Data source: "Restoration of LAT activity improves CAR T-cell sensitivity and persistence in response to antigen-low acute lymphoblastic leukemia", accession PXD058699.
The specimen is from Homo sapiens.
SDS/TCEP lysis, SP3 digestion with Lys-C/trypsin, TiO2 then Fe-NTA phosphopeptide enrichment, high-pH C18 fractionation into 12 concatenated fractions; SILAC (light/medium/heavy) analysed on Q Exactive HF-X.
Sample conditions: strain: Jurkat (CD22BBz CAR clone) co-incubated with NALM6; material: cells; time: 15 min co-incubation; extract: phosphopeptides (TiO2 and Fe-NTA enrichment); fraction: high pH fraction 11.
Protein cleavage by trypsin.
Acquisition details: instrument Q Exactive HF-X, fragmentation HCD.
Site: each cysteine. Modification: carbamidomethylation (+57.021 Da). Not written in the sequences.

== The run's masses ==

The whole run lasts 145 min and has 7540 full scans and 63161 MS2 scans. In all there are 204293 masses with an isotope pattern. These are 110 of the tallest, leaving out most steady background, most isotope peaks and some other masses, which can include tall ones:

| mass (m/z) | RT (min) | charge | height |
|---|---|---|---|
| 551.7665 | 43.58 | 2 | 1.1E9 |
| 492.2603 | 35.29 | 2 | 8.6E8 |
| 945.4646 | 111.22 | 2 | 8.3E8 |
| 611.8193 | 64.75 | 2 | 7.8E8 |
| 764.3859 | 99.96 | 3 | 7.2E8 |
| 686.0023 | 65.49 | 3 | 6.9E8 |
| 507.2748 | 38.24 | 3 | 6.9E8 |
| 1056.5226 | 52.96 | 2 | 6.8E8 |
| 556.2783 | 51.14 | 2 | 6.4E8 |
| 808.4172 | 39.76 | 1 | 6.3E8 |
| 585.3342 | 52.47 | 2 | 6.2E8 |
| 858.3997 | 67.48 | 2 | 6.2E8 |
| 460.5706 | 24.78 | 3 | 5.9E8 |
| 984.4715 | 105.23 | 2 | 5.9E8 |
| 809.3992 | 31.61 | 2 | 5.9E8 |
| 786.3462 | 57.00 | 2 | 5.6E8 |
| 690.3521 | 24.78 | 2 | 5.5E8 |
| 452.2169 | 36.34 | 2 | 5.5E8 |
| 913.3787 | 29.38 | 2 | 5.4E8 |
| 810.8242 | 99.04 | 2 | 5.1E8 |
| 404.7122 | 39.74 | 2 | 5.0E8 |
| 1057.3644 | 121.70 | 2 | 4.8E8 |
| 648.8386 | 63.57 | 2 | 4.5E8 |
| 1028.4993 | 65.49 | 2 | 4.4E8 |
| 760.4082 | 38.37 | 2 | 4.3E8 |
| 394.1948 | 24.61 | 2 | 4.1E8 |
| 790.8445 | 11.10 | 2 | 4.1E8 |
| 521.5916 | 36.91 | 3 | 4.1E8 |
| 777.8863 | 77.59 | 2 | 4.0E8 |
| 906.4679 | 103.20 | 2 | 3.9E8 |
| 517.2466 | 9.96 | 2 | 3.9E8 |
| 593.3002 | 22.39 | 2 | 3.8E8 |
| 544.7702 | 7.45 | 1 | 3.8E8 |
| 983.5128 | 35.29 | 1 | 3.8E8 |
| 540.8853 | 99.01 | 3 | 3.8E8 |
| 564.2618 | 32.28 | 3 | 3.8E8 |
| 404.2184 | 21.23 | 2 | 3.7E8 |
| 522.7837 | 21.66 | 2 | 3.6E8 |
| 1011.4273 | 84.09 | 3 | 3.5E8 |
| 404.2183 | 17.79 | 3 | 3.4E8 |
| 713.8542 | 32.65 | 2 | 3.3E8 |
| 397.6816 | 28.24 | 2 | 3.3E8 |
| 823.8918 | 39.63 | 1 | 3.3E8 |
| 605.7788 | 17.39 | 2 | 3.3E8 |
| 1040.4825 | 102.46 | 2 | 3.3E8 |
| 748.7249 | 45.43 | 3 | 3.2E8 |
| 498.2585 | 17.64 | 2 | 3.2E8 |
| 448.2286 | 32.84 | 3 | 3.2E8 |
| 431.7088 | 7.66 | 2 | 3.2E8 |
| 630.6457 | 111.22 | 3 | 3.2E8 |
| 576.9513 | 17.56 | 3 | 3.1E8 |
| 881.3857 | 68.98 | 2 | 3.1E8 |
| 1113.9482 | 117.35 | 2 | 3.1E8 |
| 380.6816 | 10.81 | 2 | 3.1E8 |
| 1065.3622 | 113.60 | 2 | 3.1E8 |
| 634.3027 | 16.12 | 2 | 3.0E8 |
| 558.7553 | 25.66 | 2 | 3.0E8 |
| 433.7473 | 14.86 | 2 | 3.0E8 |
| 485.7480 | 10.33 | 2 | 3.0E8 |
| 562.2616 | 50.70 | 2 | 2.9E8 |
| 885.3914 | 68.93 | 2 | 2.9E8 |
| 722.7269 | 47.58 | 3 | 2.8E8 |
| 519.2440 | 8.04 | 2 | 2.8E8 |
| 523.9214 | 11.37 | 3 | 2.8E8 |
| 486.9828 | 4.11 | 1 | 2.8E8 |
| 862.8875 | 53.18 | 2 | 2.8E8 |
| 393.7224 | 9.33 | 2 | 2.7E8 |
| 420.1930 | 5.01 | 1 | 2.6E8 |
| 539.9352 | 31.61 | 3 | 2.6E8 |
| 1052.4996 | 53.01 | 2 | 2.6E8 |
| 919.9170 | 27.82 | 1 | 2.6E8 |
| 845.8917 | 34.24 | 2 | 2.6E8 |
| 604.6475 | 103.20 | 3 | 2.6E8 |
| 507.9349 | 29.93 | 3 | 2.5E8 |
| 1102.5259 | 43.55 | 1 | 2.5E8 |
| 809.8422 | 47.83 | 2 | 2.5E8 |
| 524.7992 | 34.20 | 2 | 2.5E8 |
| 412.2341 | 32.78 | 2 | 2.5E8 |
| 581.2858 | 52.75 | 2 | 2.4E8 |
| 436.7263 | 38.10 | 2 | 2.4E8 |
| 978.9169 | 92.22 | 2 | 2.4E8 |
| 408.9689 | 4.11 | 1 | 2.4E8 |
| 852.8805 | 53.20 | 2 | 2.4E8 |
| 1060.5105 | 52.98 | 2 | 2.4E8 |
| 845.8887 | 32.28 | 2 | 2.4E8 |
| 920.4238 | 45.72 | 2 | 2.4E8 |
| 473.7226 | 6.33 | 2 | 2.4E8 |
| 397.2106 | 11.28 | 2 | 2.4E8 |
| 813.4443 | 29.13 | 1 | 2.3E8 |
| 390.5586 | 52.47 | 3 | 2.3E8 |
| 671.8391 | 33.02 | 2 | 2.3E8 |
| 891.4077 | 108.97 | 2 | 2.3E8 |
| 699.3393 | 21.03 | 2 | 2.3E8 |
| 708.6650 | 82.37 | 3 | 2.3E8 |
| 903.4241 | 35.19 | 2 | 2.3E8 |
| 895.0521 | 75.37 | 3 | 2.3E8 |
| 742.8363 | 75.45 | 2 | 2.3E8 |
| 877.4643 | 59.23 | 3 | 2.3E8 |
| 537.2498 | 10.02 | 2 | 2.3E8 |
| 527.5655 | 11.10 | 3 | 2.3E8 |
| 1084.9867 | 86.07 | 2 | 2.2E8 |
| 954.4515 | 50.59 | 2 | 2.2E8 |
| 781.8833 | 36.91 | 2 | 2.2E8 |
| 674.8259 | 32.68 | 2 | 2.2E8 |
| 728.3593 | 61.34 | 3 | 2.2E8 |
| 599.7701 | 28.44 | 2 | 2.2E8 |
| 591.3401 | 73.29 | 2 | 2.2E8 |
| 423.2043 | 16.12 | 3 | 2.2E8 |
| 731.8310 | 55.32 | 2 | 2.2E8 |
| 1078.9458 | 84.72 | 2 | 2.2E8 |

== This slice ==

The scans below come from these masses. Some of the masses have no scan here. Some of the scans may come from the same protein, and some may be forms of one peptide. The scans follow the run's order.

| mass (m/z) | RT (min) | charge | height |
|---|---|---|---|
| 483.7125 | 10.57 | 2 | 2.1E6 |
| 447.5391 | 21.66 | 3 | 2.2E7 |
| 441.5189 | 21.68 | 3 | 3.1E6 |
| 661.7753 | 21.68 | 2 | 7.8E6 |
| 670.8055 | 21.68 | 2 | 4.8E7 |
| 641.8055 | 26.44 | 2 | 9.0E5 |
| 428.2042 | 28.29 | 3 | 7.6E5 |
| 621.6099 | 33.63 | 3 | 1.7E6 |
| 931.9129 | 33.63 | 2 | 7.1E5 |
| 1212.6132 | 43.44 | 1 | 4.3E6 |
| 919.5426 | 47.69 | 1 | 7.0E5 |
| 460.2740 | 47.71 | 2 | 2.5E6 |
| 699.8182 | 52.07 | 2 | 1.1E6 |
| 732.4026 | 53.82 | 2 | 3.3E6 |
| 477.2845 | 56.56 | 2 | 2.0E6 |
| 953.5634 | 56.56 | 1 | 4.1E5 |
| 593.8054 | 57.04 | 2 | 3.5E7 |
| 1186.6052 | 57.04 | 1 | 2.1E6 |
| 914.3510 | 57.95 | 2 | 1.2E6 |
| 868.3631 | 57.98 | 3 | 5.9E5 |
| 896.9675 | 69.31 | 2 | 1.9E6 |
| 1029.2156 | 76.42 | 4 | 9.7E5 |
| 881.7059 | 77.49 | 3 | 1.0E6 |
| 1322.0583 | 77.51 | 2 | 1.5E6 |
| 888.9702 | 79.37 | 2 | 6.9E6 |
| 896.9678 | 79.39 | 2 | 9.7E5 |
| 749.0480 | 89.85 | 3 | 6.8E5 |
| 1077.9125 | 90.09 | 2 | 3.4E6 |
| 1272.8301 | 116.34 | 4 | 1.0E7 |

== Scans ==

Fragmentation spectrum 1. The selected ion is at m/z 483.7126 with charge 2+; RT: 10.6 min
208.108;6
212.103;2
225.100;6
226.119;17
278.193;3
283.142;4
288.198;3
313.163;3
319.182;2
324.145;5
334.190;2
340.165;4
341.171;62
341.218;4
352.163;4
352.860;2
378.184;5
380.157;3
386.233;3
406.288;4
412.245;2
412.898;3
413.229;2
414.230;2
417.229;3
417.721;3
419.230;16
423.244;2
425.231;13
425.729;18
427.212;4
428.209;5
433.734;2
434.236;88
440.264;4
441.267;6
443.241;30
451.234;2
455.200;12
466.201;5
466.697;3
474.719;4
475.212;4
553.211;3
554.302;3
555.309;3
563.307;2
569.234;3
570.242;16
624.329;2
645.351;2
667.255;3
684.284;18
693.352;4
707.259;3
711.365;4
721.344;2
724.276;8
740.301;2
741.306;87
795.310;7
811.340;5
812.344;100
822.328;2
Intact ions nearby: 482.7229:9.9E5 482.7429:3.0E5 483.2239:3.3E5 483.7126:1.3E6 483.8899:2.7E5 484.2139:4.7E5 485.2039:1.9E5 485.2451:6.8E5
Peaks accounted for:
- 341.171: y2+
- 570.242: y4+
- 684.284: y5+
- 741.306: y6+
- 812.344: y7+
- 455.200: y8++
- 226.119: b3+
- 283.142: b4+
- 324.145: y2-NH3+
- 553.211: y4-NH3+
- 667.255: y5-NH3+
- 724.276: y6-NH3+
- 795.310: y7-NH3+
- 208.108: b3-H2O+
- 380.157: b5-NH3+
- 340.165: int(PAGN)
- 569.234: int(PAGNND)
Interpretation: GPAGNNDCR[+6.0201]
Est. probability: 0.99
Next best: none found
Source protein: Serine/arginine-rich splicing factor 1 (SRSF1, Q07955)

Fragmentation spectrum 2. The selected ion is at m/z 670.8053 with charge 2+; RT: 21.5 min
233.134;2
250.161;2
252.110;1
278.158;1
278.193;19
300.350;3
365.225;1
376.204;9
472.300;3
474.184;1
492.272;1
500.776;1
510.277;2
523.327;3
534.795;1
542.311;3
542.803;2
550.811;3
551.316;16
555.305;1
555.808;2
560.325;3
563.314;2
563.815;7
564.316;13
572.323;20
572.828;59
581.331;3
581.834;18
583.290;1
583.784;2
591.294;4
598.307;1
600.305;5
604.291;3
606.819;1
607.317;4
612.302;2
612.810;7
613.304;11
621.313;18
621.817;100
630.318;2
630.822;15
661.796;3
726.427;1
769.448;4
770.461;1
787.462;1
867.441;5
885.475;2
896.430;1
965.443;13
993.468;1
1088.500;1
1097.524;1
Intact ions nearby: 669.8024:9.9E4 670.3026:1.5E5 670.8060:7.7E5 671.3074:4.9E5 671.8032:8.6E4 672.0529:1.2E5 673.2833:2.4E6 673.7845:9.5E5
Peaks accounted for:
- 278.193: y2+
- 867.441: y6+
- 250.161: b2+
- 474.184: b4+
- 896.430: b7+
- 510.277: y4-H3PO4+
- 769.448: y6-H3PO4+
- 993.468: y8-H3PO4+
- 233.134: b2-NH3+
- 376.204: b4-H3PO4+
- 965.443: b8-H3PO4+
- 621.817: parent-H3PO4++
- 661.796: parent-H2O++
Interpretation: SR[+6.0201]GS[+79.9663]PR[+6.0201]YS[+79.9663]PR[+6.0201]
Est. probability: 0.98
Next best: none found
Source protein: Serine/arginine-rich splicing factor 1 (SRSF1, Q07955)

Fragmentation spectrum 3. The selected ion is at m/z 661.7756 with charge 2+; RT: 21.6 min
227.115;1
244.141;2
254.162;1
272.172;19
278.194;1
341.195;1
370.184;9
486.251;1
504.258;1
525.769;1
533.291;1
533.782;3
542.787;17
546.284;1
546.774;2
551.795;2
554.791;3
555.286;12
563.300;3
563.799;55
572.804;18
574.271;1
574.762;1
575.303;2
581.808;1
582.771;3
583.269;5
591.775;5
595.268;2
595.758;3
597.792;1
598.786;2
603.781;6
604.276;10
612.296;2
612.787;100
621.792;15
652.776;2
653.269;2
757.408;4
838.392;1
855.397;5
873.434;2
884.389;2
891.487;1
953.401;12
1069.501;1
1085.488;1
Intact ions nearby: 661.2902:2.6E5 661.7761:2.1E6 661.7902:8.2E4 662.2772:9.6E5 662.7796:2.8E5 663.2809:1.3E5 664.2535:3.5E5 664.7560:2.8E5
Peaks accounted for:
- 272.172: y2+
- 855.397: y6+
- 244.141: b2+
- 884.389: b7+
- 254.162: y2-H2O+
- 341.195: y3-H3PO4+
- 504.258: y4-H3PO4+
- 757.408: y6-H3PO4+
- 227.115: b2-NH3+
- 370.184: b4-H3PO4+
- 953.401: b8-H3PO4+
- 612.787: parent-H3PO4++
- 652.776: parent-H2O++
- 653.269: parent-NH3++
Interpretation: SRGS[+79.9663]PRYS[+79.9663]PR
Est. probability: 0.95
Next best: none found
Source protein: Serine/arginine-rich splicing factor 1 (SRSF1, Q07955)

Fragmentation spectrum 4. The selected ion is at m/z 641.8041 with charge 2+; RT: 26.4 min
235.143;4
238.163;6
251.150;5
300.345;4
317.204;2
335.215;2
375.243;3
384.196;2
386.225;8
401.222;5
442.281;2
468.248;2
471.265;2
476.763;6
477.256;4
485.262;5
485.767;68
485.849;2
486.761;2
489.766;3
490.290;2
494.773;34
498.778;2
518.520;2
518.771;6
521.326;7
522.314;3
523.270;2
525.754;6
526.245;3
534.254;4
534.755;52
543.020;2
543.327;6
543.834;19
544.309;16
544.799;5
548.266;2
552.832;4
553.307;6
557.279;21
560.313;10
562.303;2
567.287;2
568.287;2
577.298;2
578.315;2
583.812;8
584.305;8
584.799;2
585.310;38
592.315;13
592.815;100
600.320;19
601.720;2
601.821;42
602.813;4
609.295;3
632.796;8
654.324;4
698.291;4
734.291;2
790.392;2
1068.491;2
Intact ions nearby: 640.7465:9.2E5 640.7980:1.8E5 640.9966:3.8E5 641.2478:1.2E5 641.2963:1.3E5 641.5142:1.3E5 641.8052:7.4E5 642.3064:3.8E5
Peaks accounted for:
- 238.163: y2+
- 401.222: y3+
- 585.310: y5+
- 1068.491: y9+
- 534.755: y9++
- 698.291: b6+
- 384.196: y3-NH3+
- 567.287: y5-H2O+
- 568.287: y5-NH3+
- 654.324: y6-H3PO4+
- 734.291: y6-H2O+
- 485.767: y9-H3PO4++
- 525.754: y9-H2O++
- 526.245: y9-NH3++
- 600.320: b6-H3PO4+
- 592.815: parent-H3PO4++
- 632.796: parent-H2O++
- 317.204: int(GPR[+6.0201])
Interpretation: VDGPR[+6.0201]S[+79.9663]PSYGR[+6.0201]
Est. probability: 0.99
Next best: none found
Source protein: Serine/arginine-rich splicing factor 1 (SRSF1, Q07955)

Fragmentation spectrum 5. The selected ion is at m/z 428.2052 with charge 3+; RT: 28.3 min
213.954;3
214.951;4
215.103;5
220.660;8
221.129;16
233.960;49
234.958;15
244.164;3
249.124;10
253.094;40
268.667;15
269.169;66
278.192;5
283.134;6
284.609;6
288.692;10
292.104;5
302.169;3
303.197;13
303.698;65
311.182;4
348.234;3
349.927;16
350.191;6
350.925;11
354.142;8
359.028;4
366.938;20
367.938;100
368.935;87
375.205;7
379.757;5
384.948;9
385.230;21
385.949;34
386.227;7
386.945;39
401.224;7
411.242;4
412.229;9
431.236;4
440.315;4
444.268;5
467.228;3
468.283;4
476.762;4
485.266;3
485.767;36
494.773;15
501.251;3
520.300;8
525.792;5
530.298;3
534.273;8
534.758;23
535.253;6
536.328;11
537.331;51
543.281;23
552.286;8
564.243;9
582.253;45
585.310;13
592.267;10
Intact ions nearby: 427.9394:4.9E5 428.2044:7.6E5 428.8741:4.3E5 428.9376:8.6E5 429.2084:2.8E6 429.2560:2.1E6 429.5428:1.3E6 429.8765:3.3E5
Peaks accounted for:
- 401.224: y3+
- 585.310: y5+
- 534.758: y9++
- 592.267: y10++
- 215.103: b2+
- 485.767: y9-H3PO4++
- 543.281: y10-H3PO4++
Interpretation: VDGPR[+6.0201]S[+79.9663]PSYGR[+6.0201]
Est. probability: 0.45
Next best: none found
Source protein: Serine/arginine-rich splicing factor 1 (SRSF1, Q07955), if the peptide is right

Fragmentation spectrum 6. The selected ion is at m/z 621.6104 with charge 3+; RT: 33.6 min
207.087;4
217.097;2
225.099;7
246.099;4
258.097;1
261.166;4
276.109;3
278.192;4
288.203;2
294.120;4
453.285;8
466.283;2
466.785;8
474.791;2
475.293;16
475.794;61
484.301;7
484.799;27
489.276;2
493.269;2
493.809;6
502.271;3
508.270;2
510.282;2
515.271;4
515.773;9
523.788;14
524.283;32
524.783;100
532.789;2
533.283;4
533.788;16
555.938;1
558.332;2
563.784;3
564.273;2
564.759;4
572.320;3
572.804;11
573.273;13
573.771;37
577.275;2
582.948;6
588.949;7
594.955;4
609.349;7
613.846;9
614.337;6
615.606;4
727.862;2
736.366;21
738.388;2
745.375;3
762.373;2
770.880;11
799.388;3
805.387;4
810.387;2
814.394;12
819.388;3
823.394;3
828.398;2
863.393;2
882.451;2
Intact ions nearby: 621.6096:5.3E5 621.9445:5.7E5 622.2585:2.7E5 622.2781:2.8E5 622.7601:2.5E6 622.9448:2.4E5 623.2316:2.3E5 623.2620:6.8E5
Peaks accounted for:
- 278.192: y2+
- 609.349: y5+
- 738.388: y6+
- 508.270: y8++
- 572.804: y9++
- 736.366: y12++
- 863.393: y14++
- 225.099: b2+
- 261.166: y2-NH3+
- 563.784: y9-H2O++
- 564.273: y9-NH3++
- 727.862: y12-NH3++
- 770.880: y13-H3PO4++
- 814.394: y14-H3PO4++
- 207.087: b2-H2O+
- 294.120: b3-H3PO4+
- 588.949: parent-H3PO4+++
- 615.606: parent-H2O+++
Interpretation: HSS[+79.9663]PTEER[+6.0201]DEPAYPR[+6.0201]
Est. probability: 0.99
Next best: none found
Source protein: Mitogen-activated protein kinase kinase kinase 4 (MAP3K4, Q9Y6R4)

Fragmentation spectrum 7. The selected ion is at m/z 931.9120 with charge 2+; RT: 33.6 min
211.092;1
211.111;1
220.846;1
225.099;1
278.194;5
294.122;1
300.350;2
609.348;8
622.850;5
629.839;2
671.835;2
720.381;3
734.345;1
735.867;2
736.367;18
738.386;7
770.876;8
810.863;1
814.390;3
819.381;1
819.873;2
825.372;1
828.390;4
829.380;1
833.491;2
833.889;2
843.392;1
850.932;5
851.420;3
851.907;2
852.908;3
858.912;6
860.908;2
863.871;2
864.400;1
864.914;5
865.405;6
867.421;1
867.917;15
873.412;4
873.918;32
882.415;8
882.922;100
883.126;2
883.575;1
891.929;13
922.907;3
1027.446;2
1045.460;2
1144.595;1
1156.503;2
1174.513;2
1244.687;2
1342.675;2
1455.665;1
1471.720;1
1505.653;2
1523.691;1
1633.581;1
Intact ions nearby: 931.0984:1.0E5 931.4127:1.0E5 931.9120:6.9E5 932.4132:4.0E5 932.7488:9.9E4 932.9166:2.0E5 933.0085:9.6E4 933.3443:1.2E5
Same neutral mass as scan 6, at another charge and at about the same time. The peaks in common include that scan's b2+, y2+, y5+, y6+ and y12++.
Peaks accounted for:
- 278.194: y2+
- 609.348: y5+
- 738.386: y6+
- 1144.595: y9+
- 1471.720: y12+
- 736.367: y12++
- 819.873: y13++
- 225.099: b2+
- 720.381: y6-H2O+
- 770.876: y13-H3PO4++
- 810.863: y13-H2O++
- 814.390: y14-H3PO4++
- 294.122: b3-H3PO4+
- 1027.446: b9-H3PO4+
- 1156.503: b10-H3PO4+
- 882.922: parent-H3PO4++
- 922.907: parent-H2O++
- 734.345: int(PTEER[+6.0201]D)
Interpretation: HSS[+79.9663]PTEER[+6.0201]DEPAYPR[+6.0201]
Est. probability: 0.99
Next best: none found
Source protein: Mitogen-activated protein kinase kinase kinase 4 (MAP3K4, Q9Y6R4)

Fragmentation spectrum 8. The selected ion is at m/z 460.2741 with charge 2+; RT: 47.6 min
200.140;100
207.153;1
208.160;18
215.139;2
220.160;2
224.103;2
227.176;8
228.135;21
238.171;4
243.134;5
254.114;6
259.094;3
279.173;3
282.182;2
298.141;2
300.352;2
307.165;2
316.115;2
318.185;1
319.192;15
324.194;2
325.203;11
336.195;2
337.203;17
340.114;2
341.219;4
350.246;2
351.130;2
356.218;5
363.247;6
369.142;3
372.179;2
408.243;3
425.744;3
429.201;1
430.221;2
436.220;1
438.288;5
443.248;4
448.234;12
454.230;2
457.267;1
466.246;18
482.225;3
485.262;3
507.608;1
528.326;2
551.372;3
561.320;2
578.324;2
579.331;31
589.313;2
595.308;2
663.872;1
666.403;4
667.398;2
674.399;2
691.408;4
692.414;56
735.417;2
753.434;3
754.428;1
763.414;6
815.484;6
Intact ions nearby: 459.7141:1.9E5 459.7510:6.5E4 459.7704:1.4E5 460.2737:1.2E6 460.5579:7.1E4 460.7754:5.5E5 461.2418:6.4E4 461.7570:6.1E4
Peaks accounted for:
- 208.160: y2+
- 337.203: y3+
- 466.246: y4+
- 579.331: y5+
- 692.414: y6+
- 228.135: b2+
- 341.219: b3+
- 319.192: y3-H2O+
- 448.234: y4-H2O+
- 561.320: y5-H2O+
- 674.399: y6-H2O+
- 324.194: b3-NH3+
- 200.140: a2+
- 215.139: int(LE-CO)
- 227.176: int(II)
- 243.134: int(LE)
- 259.094: int(EE)
- 316.115: int(EEG)
- 356.218: int(ILE)
- 372.179: int(LEE)
- 429.201: int(LEEG)
- 485.262: int(ILEE)
Interpretation: NIILEEGK[+4.0251]
Est. probability: 0.99
Next best: none found
Source protein: Cofilin-1 (CFL1, P23528)

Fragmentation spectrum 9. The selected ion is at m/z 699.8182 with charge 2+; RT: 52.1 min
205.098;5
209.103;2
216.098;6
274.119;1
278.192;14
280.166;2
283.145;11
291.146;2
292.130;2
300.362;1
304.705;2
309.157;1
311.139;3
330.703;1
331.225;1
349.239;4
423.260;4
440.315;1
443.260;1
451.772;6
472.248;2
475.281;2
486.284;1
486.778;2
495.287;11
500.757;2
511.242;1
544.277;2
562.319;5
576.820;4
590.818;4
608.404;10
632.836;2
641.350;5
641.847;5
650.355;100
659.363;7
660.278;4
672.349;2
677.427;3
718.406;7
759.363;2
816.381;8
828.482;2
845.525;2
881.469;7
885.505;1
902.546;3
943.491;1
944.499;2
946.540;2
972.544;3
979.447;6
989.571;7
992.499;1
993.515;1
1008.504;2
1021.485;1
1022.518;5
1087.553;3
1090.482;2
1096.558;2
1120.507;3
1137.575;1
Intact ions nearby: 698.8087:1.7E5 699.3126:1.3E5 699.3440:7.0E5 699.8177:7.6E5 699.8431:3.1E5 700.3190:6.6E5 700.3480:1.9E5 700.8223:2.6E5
Peaks accounted for:
- 349.239: y3+
- 759.363: y7+
- 816.381: y8+
- 979.447: y9+
- 205.098: b2+
- 292.130: b3+
- 331.225: y3-H2O+
- 475.281: y5-H3PO4+
- 562.319: y6-H3PO4+
- 718.406: y8-H3PO4+
- 881.469: y9-H3PO4+
- 1090.482: y10-NH3+
- 1096.558: y11-H3PO4+
- 274.119: b3-H2O+
Interpretation: GFSQYGVSGS[+79.9663]PTK[+4.0251]
Est. probability: 0.80
Next best: GFSQYGVS[+79.9663]GSPTK[+4.0251] (confidence 0.20)
Positional isomers that this scan does not fully resolve.
Source protein: GATOR2 complex protein MIOS (MIOS, Q9NXC5)

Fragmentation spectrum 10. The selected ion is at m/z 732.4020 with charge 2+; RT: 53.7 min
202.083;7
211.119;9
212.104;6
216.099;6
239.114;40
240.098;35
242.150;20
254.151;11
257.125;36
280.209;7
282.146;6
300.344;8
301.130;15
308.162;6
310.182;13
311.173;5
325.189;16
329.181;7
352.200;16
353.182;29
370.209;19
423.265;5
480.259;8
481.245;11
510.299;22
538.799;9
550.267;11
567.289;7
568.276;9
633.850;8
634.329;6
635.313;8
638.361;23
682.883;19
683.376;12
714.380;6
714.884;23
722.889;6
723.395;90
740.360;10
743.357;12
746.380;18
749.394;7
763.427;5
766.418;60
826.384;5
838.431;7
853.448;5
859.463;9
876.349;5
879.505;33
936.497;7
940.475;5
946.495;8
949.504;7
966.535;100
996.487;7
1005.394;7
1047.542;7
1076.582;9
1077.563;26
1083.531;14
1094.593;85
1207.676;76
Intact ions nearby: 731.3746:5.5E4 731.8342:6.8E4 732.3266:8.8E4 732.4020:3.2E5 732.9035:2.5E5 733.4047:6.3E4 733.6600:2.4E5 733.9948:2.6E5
Peaks accounted for:
- 310.182: y2+
- 423.265: y3+
- 510.299: y4+
- 638.361: y5+
- 766.418: y6+
- 879.505: y7+
- 966.535: y8+
- 1094.593: y9+
- 1207.676: y10+
- 257.125: b2+
- 370.209: b3+
- 749.394: y6-NH3+
- 949.504: y8-NH3+
- 1076.582: y9-H2O+
- 1077.563: y9-NH3+
- 538.799: y9-H2O++
- 239.114: b2-H2O+
- 240.098: b2-NH3+
- 352.200: b3-H2O+
- 353.182: b3-NH3+
- 480.259: b4-H2O+
- 481.245: b4-NH3+
- 567.289: b5-H2O+
- 568.276: b5-NH3+
- 936.497: b8-H2O+
- 723.395: parent-H2O++
- 216.099: int(QS)
- 242.150: int(QI)
- 311.173: int(IQS-H2O)
- 329.181: int(IQS)
Interpretation: QQIQSIQQSIER[+6.0201]
Est. probability: 0.99
Next best: none found
Source protein: NHP2-like protein 1 (SNU13, P55769)

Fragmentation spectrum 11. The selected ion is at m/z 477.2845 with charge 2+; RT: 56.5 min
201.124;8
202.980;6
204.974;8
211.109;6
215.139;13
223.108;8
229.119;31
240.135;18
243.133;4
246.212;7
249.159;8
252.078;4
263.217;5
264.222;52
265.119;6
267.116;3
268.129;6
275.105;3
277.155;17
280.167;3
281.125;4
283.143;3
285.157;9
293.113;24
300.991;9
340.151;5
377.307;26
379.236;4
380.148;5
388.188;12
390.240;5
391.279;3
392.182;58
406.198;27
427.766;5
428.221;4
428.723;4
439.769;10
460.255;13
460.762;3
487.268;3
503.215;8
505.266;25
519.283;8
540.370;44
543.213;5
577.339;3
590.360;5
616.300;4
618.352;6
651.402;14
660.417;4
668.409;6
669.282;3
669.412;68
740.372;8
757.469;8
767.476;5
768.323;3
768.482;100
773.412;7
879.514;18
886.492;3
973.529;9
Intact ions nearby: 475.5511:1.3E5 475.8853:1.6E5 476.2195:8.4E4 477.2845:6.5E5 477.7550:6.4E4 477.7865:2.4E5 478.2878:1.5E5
Peaks accounted for:
- 264.222: y2+
- 377.307: y3+
- 540.370: y4+
- 669.412: y5+
- 768.482: y6+
- 285.157: b3+
- 246.212: y2-H2O+
- 651.402: y5-H2O+
- 879.514: y7-NH3+
- 439.769: y7-H2O++
- 268.129: b3-NH3+
- 201.124: int(VE-CO)
- 211.109: int(VE-H2O)
- 229.119: int(VE)
- 249.159: int(YL-CO)
- 265.119: int(EY-CO)
- 275.105: int(EY-H2O)
- 277.155: int(YL)
- 293.113: int(EY)
- 388.188: int(EYL-H2O)
- 390.240: int(YLL)
- 392.182: int(VEY)
- 406.198: int(EYL)
- 505.266: int(VEYL)
- 519.283: int(EYLL)
Interpretation: GQVEYLLK[+4.0251]
Est. probability: 0.99
Next best: none found
Source protein: Chromobox protein homolog 5 (CBX5, P45973)

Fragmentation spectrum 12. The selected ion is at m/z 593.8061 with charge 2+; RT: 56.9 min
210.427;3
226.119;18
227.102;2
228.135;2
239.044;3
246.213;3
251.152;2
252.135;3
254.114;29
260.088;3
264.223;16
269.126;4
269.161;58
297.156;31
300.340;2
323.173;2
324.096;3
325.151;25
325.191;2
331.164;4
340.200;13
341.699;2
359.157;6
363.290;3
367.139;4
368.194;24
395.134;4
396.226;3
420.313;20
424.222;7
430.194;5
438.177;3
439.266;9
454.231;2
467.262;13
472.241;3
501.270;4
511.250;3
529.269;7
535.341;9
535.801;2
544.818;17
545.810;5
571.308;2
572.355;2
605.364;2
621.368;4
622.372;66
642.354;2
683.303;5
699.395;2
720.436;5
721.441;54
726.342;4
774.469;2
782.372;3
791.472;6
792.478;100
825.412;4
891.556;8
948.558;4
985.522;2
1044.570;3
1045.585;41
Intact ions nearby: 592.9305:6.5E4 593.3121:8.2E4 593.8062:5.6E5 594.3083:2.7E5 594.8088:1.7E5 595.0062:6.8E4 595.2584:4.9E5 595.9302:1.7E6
Peaks accounted for:
- 264.223: y2+
- 363.290: y3+
- 420.313: y4+
- 535.341: y5+
- 622.372: y6+
- 721.441: y7+
- 792.478: y8+
- 239.044: b2+
- 395.134: b4+
- 246.213: y2-H2O+
- 774.469: y8-H2O+
- 297.156: b4-H3PO4+
- 368.194: b5-H3PO4+
- 467.262: b6-H3PO4+
- 726.342: b9-H3PO4+
- 825.412: b10-H3PO4+
- 367.139: a4+
- 544.818: parent-H3PO4++
- 228.135: int(GVA)
- 260.088: int(SDG)
- 324.096: int(S[+79.9663]GV)
- 359.157: int(VSDG)
Interpretation: AS[+79.9663]GVAVSDGVIK[+4.0251]
Est. probability: 0.99
Next best: none found
Source protein: Cofilin-1 (CFL1, P23528)

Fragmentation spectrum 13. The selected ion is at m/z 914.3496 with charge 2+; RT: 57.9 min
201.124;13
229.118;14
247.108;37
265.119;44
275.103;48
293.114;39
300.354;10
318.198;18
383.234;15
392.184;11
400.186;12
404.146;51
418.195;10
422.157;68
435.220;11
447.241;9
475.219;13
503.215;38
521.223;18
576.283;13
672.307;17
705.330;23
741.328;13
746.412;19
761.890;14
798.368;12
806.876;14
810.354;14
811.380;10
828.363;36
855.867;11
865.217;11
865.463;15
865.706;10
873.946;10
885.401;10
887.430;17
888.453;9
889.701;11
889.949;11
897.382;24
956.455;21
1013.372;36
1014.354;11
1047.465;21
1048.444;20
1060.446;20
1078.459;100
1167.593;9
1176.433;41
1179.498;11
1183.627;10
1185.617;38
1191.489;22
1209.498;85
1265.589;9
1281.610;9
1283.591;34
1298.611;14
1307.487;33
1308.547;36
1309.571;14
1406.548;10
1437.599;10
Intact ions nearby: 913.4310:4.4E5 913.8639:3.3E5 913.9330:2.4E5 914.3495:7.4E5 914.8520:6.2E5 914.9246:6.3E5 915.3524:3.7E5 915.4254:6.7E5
Peaks accounted for:
- 383.234: y3+
- 672.307: y5+
- 1013.372: y8+
- 1176.433: y9+
- 1307.487: y10+
- 1406.548: y11+
- 293.114: b2+
- 422.157: b3+
- 521.223: b4+
- 741.328: y6-H3PO4+
- 828.363: y7-H3PO4+
- 1078.459: y9-H3PO4+
- 1209.498: y10-H3PO4+
- 1437.599: y12-H3PO4+
- 275.103: b2-H2O+
- 404.146: b3-H2O+
- 503.215: b4-H2O+
- 265.119: a2+
- 201.124: int(EV-CO)
- 229.118: int(EV)
- 392.184: int(YEV)
Interpretation: EYEVMYSSS[+79.9663]CETTR[+6.0201]
Est. probability: 0.95
Next best: none found
Source protein: La-related protein 4 (LARP4, Q71RC2)

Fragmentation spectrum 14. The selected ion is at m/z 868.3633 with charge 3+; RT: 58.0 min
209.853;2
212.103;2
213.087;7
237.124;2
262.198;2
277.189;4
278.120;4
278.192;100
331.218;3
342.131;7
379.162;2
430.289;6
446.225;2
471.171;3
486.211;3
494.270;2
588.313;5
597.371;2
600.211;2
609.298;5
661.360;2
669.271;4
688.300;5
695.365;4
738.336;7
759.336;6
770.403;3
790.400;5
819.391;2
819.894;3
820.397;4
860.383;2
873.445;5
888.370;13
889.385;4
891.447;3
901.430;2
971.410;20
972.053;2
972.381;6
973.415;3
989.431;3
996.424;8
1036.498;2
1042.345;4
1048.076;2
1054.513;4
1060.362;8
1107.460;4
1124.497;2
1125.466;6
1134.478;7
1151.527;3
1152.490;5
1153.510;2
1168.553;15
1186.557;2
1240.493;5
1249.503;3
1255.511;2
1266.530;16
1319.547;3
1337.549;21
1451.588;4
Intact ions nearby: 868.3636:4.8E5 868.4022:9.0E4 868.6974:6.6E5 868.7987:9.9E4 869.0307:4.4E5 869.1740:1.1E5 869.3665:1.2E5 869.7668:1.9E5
Peaks accounted for:
- 278.192: y2+
- 494.270: y4+
- 609.298: y5+
- 738.336: y6+
- 996.424: y8+
- 1125.466: y9+
- 1240.493: y10+
- 1337.549: y11+
- 669.271: y11++
- 1451.588: y12+
- 262.198: b2+
- 688.300: b5+
- 759.336: b6+
- 888.370: b7+
- 989.431: b8+
- 1152.490: b9+
- 1266.530: b10+
- 1107.460: y9-H2O+
- 1319.547: y11-H2O+
- 331.218: b3-H3PO4+
- 430.289: b4-H3PO4+
- 661.360: b6-H3PO4+
- 790.400: b7-H3PO4+
- 891.447: b8-H3PO4+
- 971.410: b8-H2O+
- 446.225: b8-H3PO4++
- 486.211: b8-H2O++
- 1054.513: b9-H3PO4+
- 1134.478: b9-H2O+
- 1168.553: b10-H3PO4+
- 1249.503: b10-NH3+
- 860.383: a7+
- 1124.497: a9+
- 212.103: int(NP)
- 213.087: int(PD)
- 342.131: int(PDE)
- 379.162: int(TYN)
- 471.171: int(PDEE)
Interpretation: R[+6.0201]VS[+79.9663]VCAETYNPDEEEEDTDPR[+6.0201]
Est. probability: 0.99
Next best: none found
Source protein: cAMP-dependent protein kinase type II-alpha regulatory subunit (PRKAR2A, P13861)

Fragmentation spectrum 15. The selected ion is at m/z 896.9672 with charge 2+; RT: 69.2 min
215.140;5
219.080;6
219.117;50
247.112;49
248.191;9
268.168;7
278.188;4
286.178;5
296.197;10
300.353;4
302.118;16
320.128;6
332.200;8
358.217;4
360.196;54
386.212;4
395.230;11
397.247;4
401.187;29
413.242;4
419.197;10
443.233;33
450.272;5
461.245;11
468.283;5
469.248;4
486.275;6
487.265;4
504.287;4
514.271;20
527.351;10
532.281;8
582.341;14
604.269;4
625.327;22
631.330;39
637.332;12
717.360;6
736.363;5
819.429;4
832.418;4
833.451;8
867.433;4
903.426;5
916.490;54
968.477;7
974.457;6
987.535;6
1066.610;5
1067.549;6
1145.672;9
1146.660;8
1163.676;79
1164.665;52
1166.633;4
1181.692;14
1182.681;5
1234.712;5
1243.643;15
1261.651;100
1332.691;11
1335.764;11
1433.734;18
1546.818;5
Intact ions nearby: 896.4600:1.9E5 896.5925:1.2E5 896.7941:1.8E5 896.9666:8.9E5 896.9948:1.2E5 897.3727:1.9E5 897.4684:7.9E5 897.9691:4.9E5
Peaks accounted for:
- 248.191: y2+
- 625.327: y5+
- 867.433: y7+
- 968.477: y8+
- 1067.549: y9+
- 1261.651: y11+
- 631.330: y11++
- 1332.691: y12+
- 1433.734: y13+
- 1546.818: y14+
- 247.112: b2+
- 360.196: b3+
- 461.245: b4+
- 532.281: b5+
- 527.351: y5-H3PO4+
- 736.363: y6-NH3+
- 1163.676: y11-H3PO4+
- 1243.643: y11-H2O+
- 582.341: y11-H3PO4++
- 1234.712: y12-H3PO4+
- 1335.764: y13-H3PO4+
- 296.197: b3-CH4SO+
- 397.247: b4-CH4SO+
- 443.233: b4-H2O+
- 468.283: b5-CH4SO+
- 514.271: b5-H2O+
- 219.117: a2+
- 332.200: a3+
- 504.287: a5+
- 215.140: int(IT)
- 268.168: int(ITA-H2O)
- 286.178: int(ITA)
- 395.230: int(PPVT)
- 637.332: int(PPVTNQ)
Interpretation: M[+15.9949]VITAPPVTNQPVT[+79.9663]PK[+4.0251]
Est. probability: 0.99
Next best: none found
Source protein: Transcription initiation factor TFIID subunit 8 (TAF8, Q7Z7C8)

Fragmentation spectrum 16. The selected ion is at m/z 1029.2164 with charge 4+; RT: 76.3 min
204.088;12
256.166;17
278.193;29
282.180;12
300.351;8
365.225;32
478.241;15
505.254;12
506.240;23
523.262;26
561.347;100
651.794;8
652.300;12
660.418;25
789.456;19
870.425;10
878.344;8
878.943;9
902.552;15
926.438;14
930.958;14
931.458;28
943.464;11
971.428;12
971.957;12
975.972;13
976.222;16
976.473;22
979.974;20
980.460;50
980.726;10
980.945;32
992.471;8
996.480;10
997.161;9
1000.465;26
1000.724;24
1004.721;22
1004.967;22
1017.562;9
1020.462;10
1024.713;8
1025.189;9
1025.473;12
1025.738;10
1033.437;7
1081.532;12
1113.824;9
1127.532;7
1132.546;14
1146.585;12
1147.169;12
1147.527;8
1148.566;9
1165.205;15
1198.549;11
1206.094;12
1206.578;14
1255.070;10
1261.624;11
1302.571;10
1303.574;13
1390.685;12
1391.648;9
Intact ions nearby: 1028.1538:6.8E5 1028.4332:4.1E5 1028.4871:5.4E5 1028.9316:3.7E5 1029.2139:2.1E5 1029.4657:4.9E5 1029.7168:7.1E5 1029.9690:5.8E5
Peaks accounted for:
- 365.225: y3+
- 561.347: y5+
- 660.418: y6+
- 789.456: y7+
- 902.552: y8+
- 1017.562: y9+
- 1261.624: y11+
- 1390.685: y12+
- 523.262: b5+
- 943.464: b9+
- 878.943: b17++
- 505.254: b5-H2O+
- 506.240: b5-NH3+
- 926.438: b9-NH3+
- 870.425: b17-NH3++
- 1004.721: parent-H3PO4++++
- 1024.713: parent-H2O++++
- 1004.967: parent-H3PO4++++ isotope
Interpretation: QSLGHPPPEPGPDR[+6.0201]VADAK[+4.0251]GDS[+79.9663]ES[+79.9663]EEDEDLEVPVPSR[+6.0201]
Est. probability: 0.90
Next best: none found
Source protein: cAMP-dependent protein kinase type II-alpha regulatory subunit (PRKAR2A, P13861)

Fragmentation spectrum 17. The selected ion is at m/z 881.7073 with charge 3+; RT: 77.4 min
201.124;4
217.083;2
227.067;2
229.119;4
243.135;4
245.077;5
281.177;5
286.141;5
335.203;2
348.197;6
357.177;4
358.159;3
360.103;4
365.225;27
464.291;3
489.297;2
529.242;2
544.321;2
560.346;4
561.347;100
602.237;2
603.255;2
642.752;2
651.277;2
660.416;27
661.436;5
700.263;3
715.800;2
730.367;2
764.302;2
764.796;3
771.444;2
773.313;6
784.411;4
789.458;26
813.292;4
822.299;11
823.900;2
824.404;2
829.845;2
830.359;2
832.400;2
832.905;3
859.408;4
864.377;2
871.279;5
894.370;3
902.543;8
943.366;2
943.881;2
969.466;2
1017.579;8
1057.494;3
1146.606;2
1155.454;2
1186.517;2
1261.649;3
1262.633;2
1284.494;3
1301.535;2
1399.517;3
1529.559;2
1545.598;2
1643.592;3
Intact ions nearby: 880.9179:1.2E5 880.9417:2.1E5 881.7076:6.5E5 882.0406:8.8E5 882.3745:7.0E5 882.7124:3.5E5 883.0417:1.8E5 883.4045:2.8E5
Relative to scan 16, this peptide measures about 1470.74 Da lighter. The peaks in common include scan 16's y3+, y5+, y6+, y7+, y8+, y9+ and y11+.
Peaks accounted for:
- 365.225: y3+
- 464.291: y4+
- 561.347: y5+
- 281.177: y5++
- 660.416: y6+
- 789.458: y7+
- 902.543: y8+
- 1017.579: y9+
- 1146.606: y10+
- 1261.649: y11+
- 286.141: b3+
- 357.177: b4+
- 489.297: b5+
- 871.279: b15++
- 348.197: y3-NH3+
- 544.321: y5-NH3+
- 771.444: y7-H2O+
- 730.367: b8-H3PO4+
- 859.408: b9-H3PO4+
- 1155.454: b11-H3PO4+
- 1284.494: b12-H3PO4+
- 642.752: b12-H3PO4++
- 1399.517: b13-H3PO4+
- 700.263: b13-H3PO4++
- 764.796: b14-H3PO4++
- 1643.592: b15-H3PO4+
- 822.299: b15-H3PO4++
- 943.366: b17-H3PO4++
- 201.124: int(DL-CO)
- 217.083: int(ED-CO)
- 227.067: int(ED-H2O)
- 229.119: int(DL)
- 243.135: int(LE)
- 245.077: int(ED)
- 358.159: int(EDL)
- 360.103: int(DED)
Interpretation: VADAK[+4.0251]GDS[+79.9663]ES[+79.9663]EEDEDLEVPVPSR[+6.0201]
Est. probability: 0.99
Next best: none found
Source protein: cAMP-dependent protein kinase type II-alpha regulatory subunit (PRKAR2A, P13861)

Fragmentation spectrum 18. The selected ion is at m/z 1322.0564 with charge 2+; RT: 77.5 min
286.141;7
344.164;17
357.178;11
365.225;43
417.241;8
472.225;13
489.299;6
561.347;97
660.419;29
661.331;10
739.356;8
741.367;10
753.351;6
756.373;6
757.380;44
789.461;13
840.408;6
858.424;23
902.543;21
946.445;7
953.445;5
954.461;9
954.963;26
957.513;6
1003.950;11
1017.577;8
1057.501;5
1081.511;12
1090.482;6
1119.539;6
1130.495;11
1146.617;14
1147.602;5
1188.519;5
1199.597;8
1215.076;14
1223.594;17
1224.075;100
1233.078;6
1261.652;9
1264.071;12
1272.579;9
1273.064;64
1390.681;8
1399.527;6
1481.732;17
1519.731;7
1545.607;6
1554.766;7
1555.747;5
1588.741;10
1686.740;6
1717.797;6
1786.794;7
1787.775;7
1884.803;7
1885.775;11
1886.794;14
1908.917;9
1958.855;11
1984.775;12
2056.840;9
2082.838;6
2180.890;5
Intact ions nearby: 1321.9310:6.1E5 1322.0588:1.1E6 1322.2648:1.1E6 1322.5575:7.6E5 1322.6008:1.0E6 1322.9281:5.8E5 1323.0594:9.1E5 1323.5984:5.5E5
Same neutral mass as scan 17, in a different charge state and at about the same time. Recurring here: scan 17's y3+, y5+, y6+, y7+, y8+, y9+, y10+ and y11+.
Peaks accounted for:
- 365.225: y3+
- 561.347: y5+
- 660.419: y6+
- 789.461: y7+
- 902.543: y8+
- 1017.577: y9+
- 1146.617: y10+
- 1261.652: y11+
- 1390.681: y12+
- 1519.731: y13+
- 1686.740: y14+
- 286.141: b3+
- 357.178: b4+
- 489.299: b5+
- 1588.741: y14-H3PO4+
- 1717.797: y15-H3PO4+
- 1884.803: y16-H3PO4+
- 2056.840: y18-H3PO4+
- 1130.495: y20-H3PO4++
- 1399.527: b13-H3PO4+
- 1984.775: b18-H3PO4+
- 2180.890: b20-H3PO4+
- 1273.064: parent-H3PO4++
Interpretation: VADAK[+4.0251]GDS[+79.9663]ES[+79.9663]EEDEDLEVPVPSR[+6.0201]
Est. probability: 0.99
Next best: none found
Source protein: cAMP-dependent protein kinase type II-alpha regulatory subunit (PRKAR2A, P13861)

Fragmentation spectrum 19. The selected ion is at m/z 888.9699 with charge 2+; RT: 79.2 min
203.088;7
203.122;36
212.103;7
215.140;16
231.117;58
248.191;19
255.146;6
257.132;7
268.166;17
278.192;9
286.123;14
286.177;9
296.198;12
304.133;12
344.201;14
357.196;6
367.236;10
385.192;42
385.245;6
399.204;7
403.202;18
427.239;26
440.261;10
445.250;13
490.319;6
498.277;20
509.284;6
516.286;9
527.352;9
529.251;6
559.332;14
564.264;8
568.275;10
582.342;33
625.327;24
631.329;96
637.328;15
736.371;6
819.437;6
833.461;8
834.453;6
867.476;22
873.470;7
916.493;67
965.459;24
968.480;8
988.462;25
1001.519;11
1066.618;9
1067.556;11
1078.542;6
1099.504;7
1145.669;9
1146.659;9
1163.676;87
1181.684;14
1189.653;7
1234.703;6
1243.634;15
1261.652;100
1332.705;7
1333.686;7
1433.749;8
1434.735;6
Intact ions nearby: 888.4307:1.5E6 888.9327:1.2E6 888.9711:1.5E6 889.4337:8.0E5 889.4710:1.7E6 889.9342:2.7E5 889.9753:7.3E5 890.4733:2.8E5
Against scan 15, the neutral mass is about 15.99 Da lighter. The peaks in common include scan 15's y2+, y5+, y8+, y9+, y11+, y11++ and y13+. Moved by the same mass: scan 15's b2+ to 231.117, b3+ to 344.201, b4+ to 445.250, b5+ to 516.286.
Peaks accounted for:
- 248.191: y2+
- 625.327: y5+
- 968.480: y8+
- 1067.556: y9+
- 1261.652: y11+
- 631.329: y11++
- 1433.749: y13+
- 231.117: b2+
- 344.201: b3+
- 445.250: b4+
- 516.286: b5+
- 527.352: y5-H3PO4+
- 1066.618: y10-H3PO4+
- 1163.676: y11-H3PO4+
- 1243.634: y11-H2O+
- 582.342: y11-H3PO4++
- 1234.703: y12-H3PO4+
- 427.239: b4-H2O+
- 498.277: b5-H2O+
- 203.122: a2+
- 215.140: int(IT)
- 268.166: int(ITA-H2O)
- 286.177: int(ITA)
- 385.245: int(VITA)
- 637.328: int(PPVTNQ)
Interpretation: MVITAPPVTNQPVT[+79.9663]PK[+4.0251]
Est. probability: 0.99
Next best: none found
Source protein: Transcription initiation factor TFIID subunit 8 (TAF8, Q7Z7C8)

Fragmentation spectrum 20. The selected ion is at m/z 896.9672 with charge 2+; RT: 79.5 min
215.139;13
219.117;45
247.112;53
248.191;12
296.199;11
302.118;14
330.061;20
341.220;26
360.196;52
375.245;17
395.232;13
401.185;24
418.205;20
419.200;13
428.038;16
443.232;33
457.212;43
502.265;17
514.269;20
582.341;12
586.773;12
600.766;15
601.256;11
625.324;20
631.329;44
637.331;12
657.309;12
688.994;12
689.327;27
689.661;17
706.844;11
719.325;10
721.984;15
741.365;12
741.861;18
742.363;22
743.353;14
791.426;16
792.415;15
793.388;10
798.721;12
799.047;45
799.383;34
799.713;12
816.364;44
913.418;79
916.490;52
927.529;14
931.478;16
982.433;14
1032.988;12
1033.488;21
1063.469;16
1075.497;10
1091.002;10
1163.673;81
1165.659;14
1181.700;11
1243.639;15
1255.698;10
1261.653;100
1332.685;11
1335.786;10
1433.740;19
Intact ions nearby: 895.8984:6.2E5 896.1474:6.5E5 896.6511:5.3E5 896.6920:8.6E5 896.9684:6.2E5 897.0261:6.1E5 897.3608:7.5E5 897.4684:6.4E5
Same precursor as scan 15, but 10 min later. The peaks in common include scan 15's b2+, b3+, y2+, y5+, y11+, y11++, y12+ and y13+.
Peaks accounted for:
- 248.191: y2+
- 625.324: y5+
- 1261.653: y11+
- 631.329: y11++
- 1332.685: y12+
- 1433.740: y13+
- 247.112: b2+
- 360.196: b3+
- 1163.673: y11-H3PO4+
- 1243.639: y11-H2O+
- 582.341: y11-H3PO4++
- 296.199: b3-CH4SO+
- 443.232: b4-H2O+
- 514.269: b5-H2O+
- 219.117: a2+
- 395.232: int(PPVT)
- 637.331: int(PPVTNQ)
Interpretation: M[+15.9949]VITAPPVTNQPVT[+79.9663]PK[+4.0251]
Est. probability: 0.90
Next best: none found
Source protein: Transcription initiation factor TFIID subunit 8 (TAF8, Q7Z7C8)

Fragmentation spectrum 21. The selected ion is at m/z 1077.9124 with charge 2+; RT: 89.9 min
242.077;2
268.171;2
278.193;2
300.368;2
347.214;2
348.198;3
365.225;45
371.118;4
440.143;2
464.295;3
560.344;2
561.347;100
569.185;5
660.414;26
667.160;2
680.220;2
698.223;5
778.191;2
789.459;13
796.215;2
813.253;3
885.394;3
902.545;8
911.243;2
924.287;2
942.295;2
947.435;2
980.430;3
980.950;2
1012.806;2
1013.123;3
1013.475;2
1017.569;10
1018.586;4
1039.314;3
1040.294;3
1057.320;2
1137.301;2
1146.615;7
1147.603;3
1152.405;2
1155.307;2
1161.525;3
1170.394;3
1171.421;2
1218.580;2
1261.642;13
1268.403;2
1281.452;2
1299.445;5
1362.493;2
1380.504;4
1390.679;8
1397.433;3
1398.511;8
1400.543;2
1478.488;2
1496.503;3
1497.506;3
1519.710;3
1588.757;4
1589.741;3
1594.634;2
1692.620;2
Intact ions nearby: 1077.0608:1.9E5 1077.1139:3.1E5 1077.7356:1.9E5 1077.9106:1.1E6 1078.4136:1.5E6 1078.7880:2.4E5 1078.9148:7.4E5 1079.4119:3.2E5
Against scan 18, the neutral mass is about 488.29 Da lighter. Shared peaks include that scan's y6+, y7+, y8+, y9+, y10+, y11+, y12+ and y13+.
Peaks accounted for:
- 268.171: y2+
- 365.225: y3+
- 464.295: y4+
- 561.347: y5+
- 660.414: y6+
- 789.459: y7+
- 902.545: y8+
- 1017.569: y9+
- 1146.615: y10+
- 1261.642: y11+
- 1390.679: y12+
- 1519.710: y13+
- 347.214: y3-H2O+
- 348.198: y3-NH3+
- 1588.757: y14-H3PO4+
- 242.077: b3-H3PO4+
- 371.118: b4-H3PO4+
- 667.160: b6-H3PO4+
- 796.215: b7-H3PO4+
- 911.243: b8-H3PO4+
- 1155.307: b10-H3PO4+
- 1268.403: b11-H3PO4+
- 1397.433: b12-H3PO4+
- 1496.503: b13-H3PO4+
- 1692.620: b15-H3PO4+
- 1497.506: b13-H3PO4+ isotope
Interpretation: GDS[+79.9663]ES[+79.9663]EEDEDLEVPVPSR[+6.0201]
Est. probability: 0.99
Next best: none found
Source protein: cAMP-dependent protein kinase type II-alpha regulatory subunit (PRKAR2A, P13861)

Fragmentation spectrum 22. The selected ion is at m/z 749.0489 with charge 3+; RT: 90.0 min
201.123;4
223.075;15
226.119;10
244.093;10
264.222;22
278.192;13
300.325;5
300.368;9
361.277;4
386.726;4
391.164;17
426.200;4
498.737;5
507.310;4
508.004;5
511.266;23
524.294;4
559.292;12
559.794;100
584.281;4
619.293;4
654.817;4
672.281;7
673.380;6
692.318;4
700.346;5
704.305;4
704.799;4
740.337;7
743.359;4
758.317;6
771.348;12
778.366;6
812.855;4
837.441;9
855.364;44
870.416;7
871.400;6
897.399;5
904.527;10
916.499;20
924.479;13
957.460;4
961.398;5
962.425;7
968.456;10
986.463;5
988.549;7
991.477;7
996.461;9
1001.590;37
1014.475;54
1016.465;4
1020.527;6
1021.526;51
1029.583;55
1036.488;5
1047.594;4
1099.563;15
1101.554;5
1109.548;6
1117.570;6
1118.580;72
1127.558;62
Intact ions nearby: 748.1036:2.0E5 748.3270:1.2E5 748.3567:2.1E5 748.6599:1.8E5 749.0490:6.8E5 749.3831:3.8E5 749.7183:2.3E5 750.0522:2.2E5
Peaks accounted for:
- 264.222: y2+
- 507.310: y4+
- 837.441: y7+
- 924.479: y8+
- 1021.526: y9+
- 511.266: y9++
- 1118.580: y10+
- 559.794: y10++
- 672.281: b5+
- 771.348: b6+
- 870.416: b7+
- 957.460: b8+
- 1014.475: b9+
- 1127.558: b10+
- 1101.554: y10-NH3+
- 673.380: b6-H3PO4+
- 386.726: b7-H3PO4++
- 916.499: b9-H3PO4+
- 996.461: b9-H2O+
- 498.737: b9-H2O++
- 1029.583: b10-H3PO4+
- 1109.548: b10-H2O+
- 743.359: a6+
- 1099.563: a10+
- 244.093: int(EN)
- 426.200: int(PPSGS)
Interpretation: S[+79.9663]ENR[+6.0201]VVVSGLPPSGSWQDLK[+4.0251]
Est. probability: 0.99
Next best: none found
Source protein: Serine/arginine-rich splicing factor 1 (SRSF1, Q07955)

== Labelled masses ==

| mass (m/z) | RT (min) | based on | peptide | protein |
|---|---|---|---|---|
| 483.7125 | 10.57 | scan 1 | GPAGNNDCR[+6.0201] | SRSF1 |
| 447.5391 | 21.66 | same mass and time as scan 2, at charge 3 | SR[+6.0201]GS[+79.9663]PR[+6.0201]YS[+79.9663]PR[+6.0201] | SRSF1 |
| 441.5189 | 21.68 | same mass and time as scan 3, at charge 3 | SRGS[+79.9663]PRYS[+79.9663]PR | SRSF1 |
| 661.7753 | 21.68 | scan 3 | SRGS[+79.9663]PRYS[+79.9663]PR | SRSF1 |
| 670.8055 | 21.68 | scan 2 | SR[+6.0201]GS[+79.9663]PR[+6.0201]YS[+79.9663]PR[+6.0201] | SRSF1 |
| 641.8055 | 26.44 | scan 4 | VDGPR[+6.0201]S[+79.9663]PSYGR[+6.0201] | SRSF1 |
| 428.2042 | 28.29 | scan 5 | VDGPR[+6.0201]S[+79.9663]PSYGR[+6.0201] (only a guess) | SRSF1, if the peptide is right |
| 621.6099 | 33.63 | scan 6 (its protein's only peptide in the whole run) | HSS[+79.9663]PTEER[+6.0201]DEPAYPR[+6.0201] | MAP3K4 (rests on one peptide) |
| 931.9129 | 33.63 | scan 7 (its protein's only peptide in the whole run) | HSS[+79.9663]PTEER[+6.0201]DEPAYPR[+6.0201] | MAP3K4 (rests on one peptide) |
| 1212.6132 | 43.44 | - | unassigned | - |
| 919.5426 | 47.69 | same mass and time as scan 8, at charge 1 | NIILEEGK[+4.0251] | CFL1 |
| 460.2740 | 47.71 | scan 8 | NIILEEGK[+4.0251] | CFL1 |
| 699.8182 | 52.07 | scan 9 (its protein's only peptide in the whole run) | GFSQYGVSGS[+79.9663]PTK[+4.0251] (site uncertain) | MIOS (rests on one peptide) |
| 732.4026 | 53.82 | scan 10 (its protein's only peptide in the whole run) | QQIQSIQQSIER[+6.0201] | SNU13 (rests on one peptide) |
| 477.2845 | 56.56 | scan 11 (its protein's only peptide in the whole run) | GQVEYLLK[+4.0251] | CBX5 (rests on one peptide) |
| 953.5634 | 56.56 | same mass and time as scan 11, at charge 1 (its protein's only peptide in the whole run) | GQVEYLLK[+4.0251] | CBX5 (rests on one peptide) |
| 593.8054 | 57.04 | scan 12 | AS[+79.9663]GVAVSDGVIK[+4.0251] | CFL1 |
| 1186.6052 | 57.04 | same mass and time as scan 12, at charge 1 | AS[+79.9663]GVAVSDGVIK[+4.0251] | CFL1 |
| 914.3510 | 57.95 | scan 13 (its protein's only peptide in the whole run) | EYEVMYSSS[+79.9663]CETTR[+6.0201] | LARP4 (rests on one peptide) |
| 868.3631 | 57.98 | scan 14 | R[+6.0201]VS[+79.9663]VCAETYNPDEEEEDTDPR[+6.0201] | PRKAR2A |
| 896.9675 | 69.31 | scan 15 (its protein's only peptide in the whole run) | M[+15.9949]VITAPPVTNQPVT[+79.9663]PK[+4.0251] | TAF8 (rests on one peptide) |
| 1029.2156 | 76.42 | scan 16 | QSLGHPPPEPGPDR[+6.0201]VADAK[+4.0251]GDS[+79.9663]ES[+79.9663]EEDEDLEVPVPSR[+6.0201] | PRKAR2A |
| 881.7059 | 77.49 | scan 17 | VADAK[+4.0251]GDS[+79.9663]ES[+79.9663]EEDEDLEVPVPSR[+6.0201] | PRKAR2A |
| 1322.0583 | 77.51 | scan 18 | VADAK[+4.0251]GDS[+79.9663]ES[+79.9663]EEDEDLEVPVPSR[+6.0201] | PRKAR2A |
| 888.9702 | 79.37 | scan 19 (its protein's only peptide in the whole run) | MVITAPPVTNQPVT[+79.9663]PK[+4.0251] | TAF8 (rests on one peptide) |
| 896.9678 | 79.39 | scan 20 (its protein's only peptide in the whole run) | M[+15.9949]VITAPPVTNQPVT[+79.9663]PK[+4.0251] | TAF8 (rests on one peptide) |
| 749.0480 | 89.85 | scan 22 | S[+79.9663]ENR[+6.0201]VVVSGLPPSGSWQDLK[+4.0251] | SRSF1 |
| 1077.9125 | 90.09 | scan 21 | GDS[+79.9663]ES[+79.9663]EEDEDLEVPVPSR[+6.0201] | PRKAR2A |
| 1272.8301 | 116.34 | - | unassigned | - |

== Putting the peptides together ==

- Scans 1, 2, 3, 4 and 22: 4 peptides of Serine/arginine-rich splicing factor 1 (SRSF1, Q07955). These scans cover residues 9-17, 119-138, 194-204 and 231-240 of its 248 residues. Scan 5 may belong here too.
- Scans 8 and 12: 2 peptides of Cofilin-1 (CFL1, P23528). These scans cover residues 2-13 and 46-53 of its 166 residues.
- Scans 14, 16, 17, 18 and 21: 4 peptides of cAMP-dependent protein kinase type II-alpha regulatory subunit (PRKAR2A, P13861). These scans cover residues 57-93 and 97-117 of its 404 residues.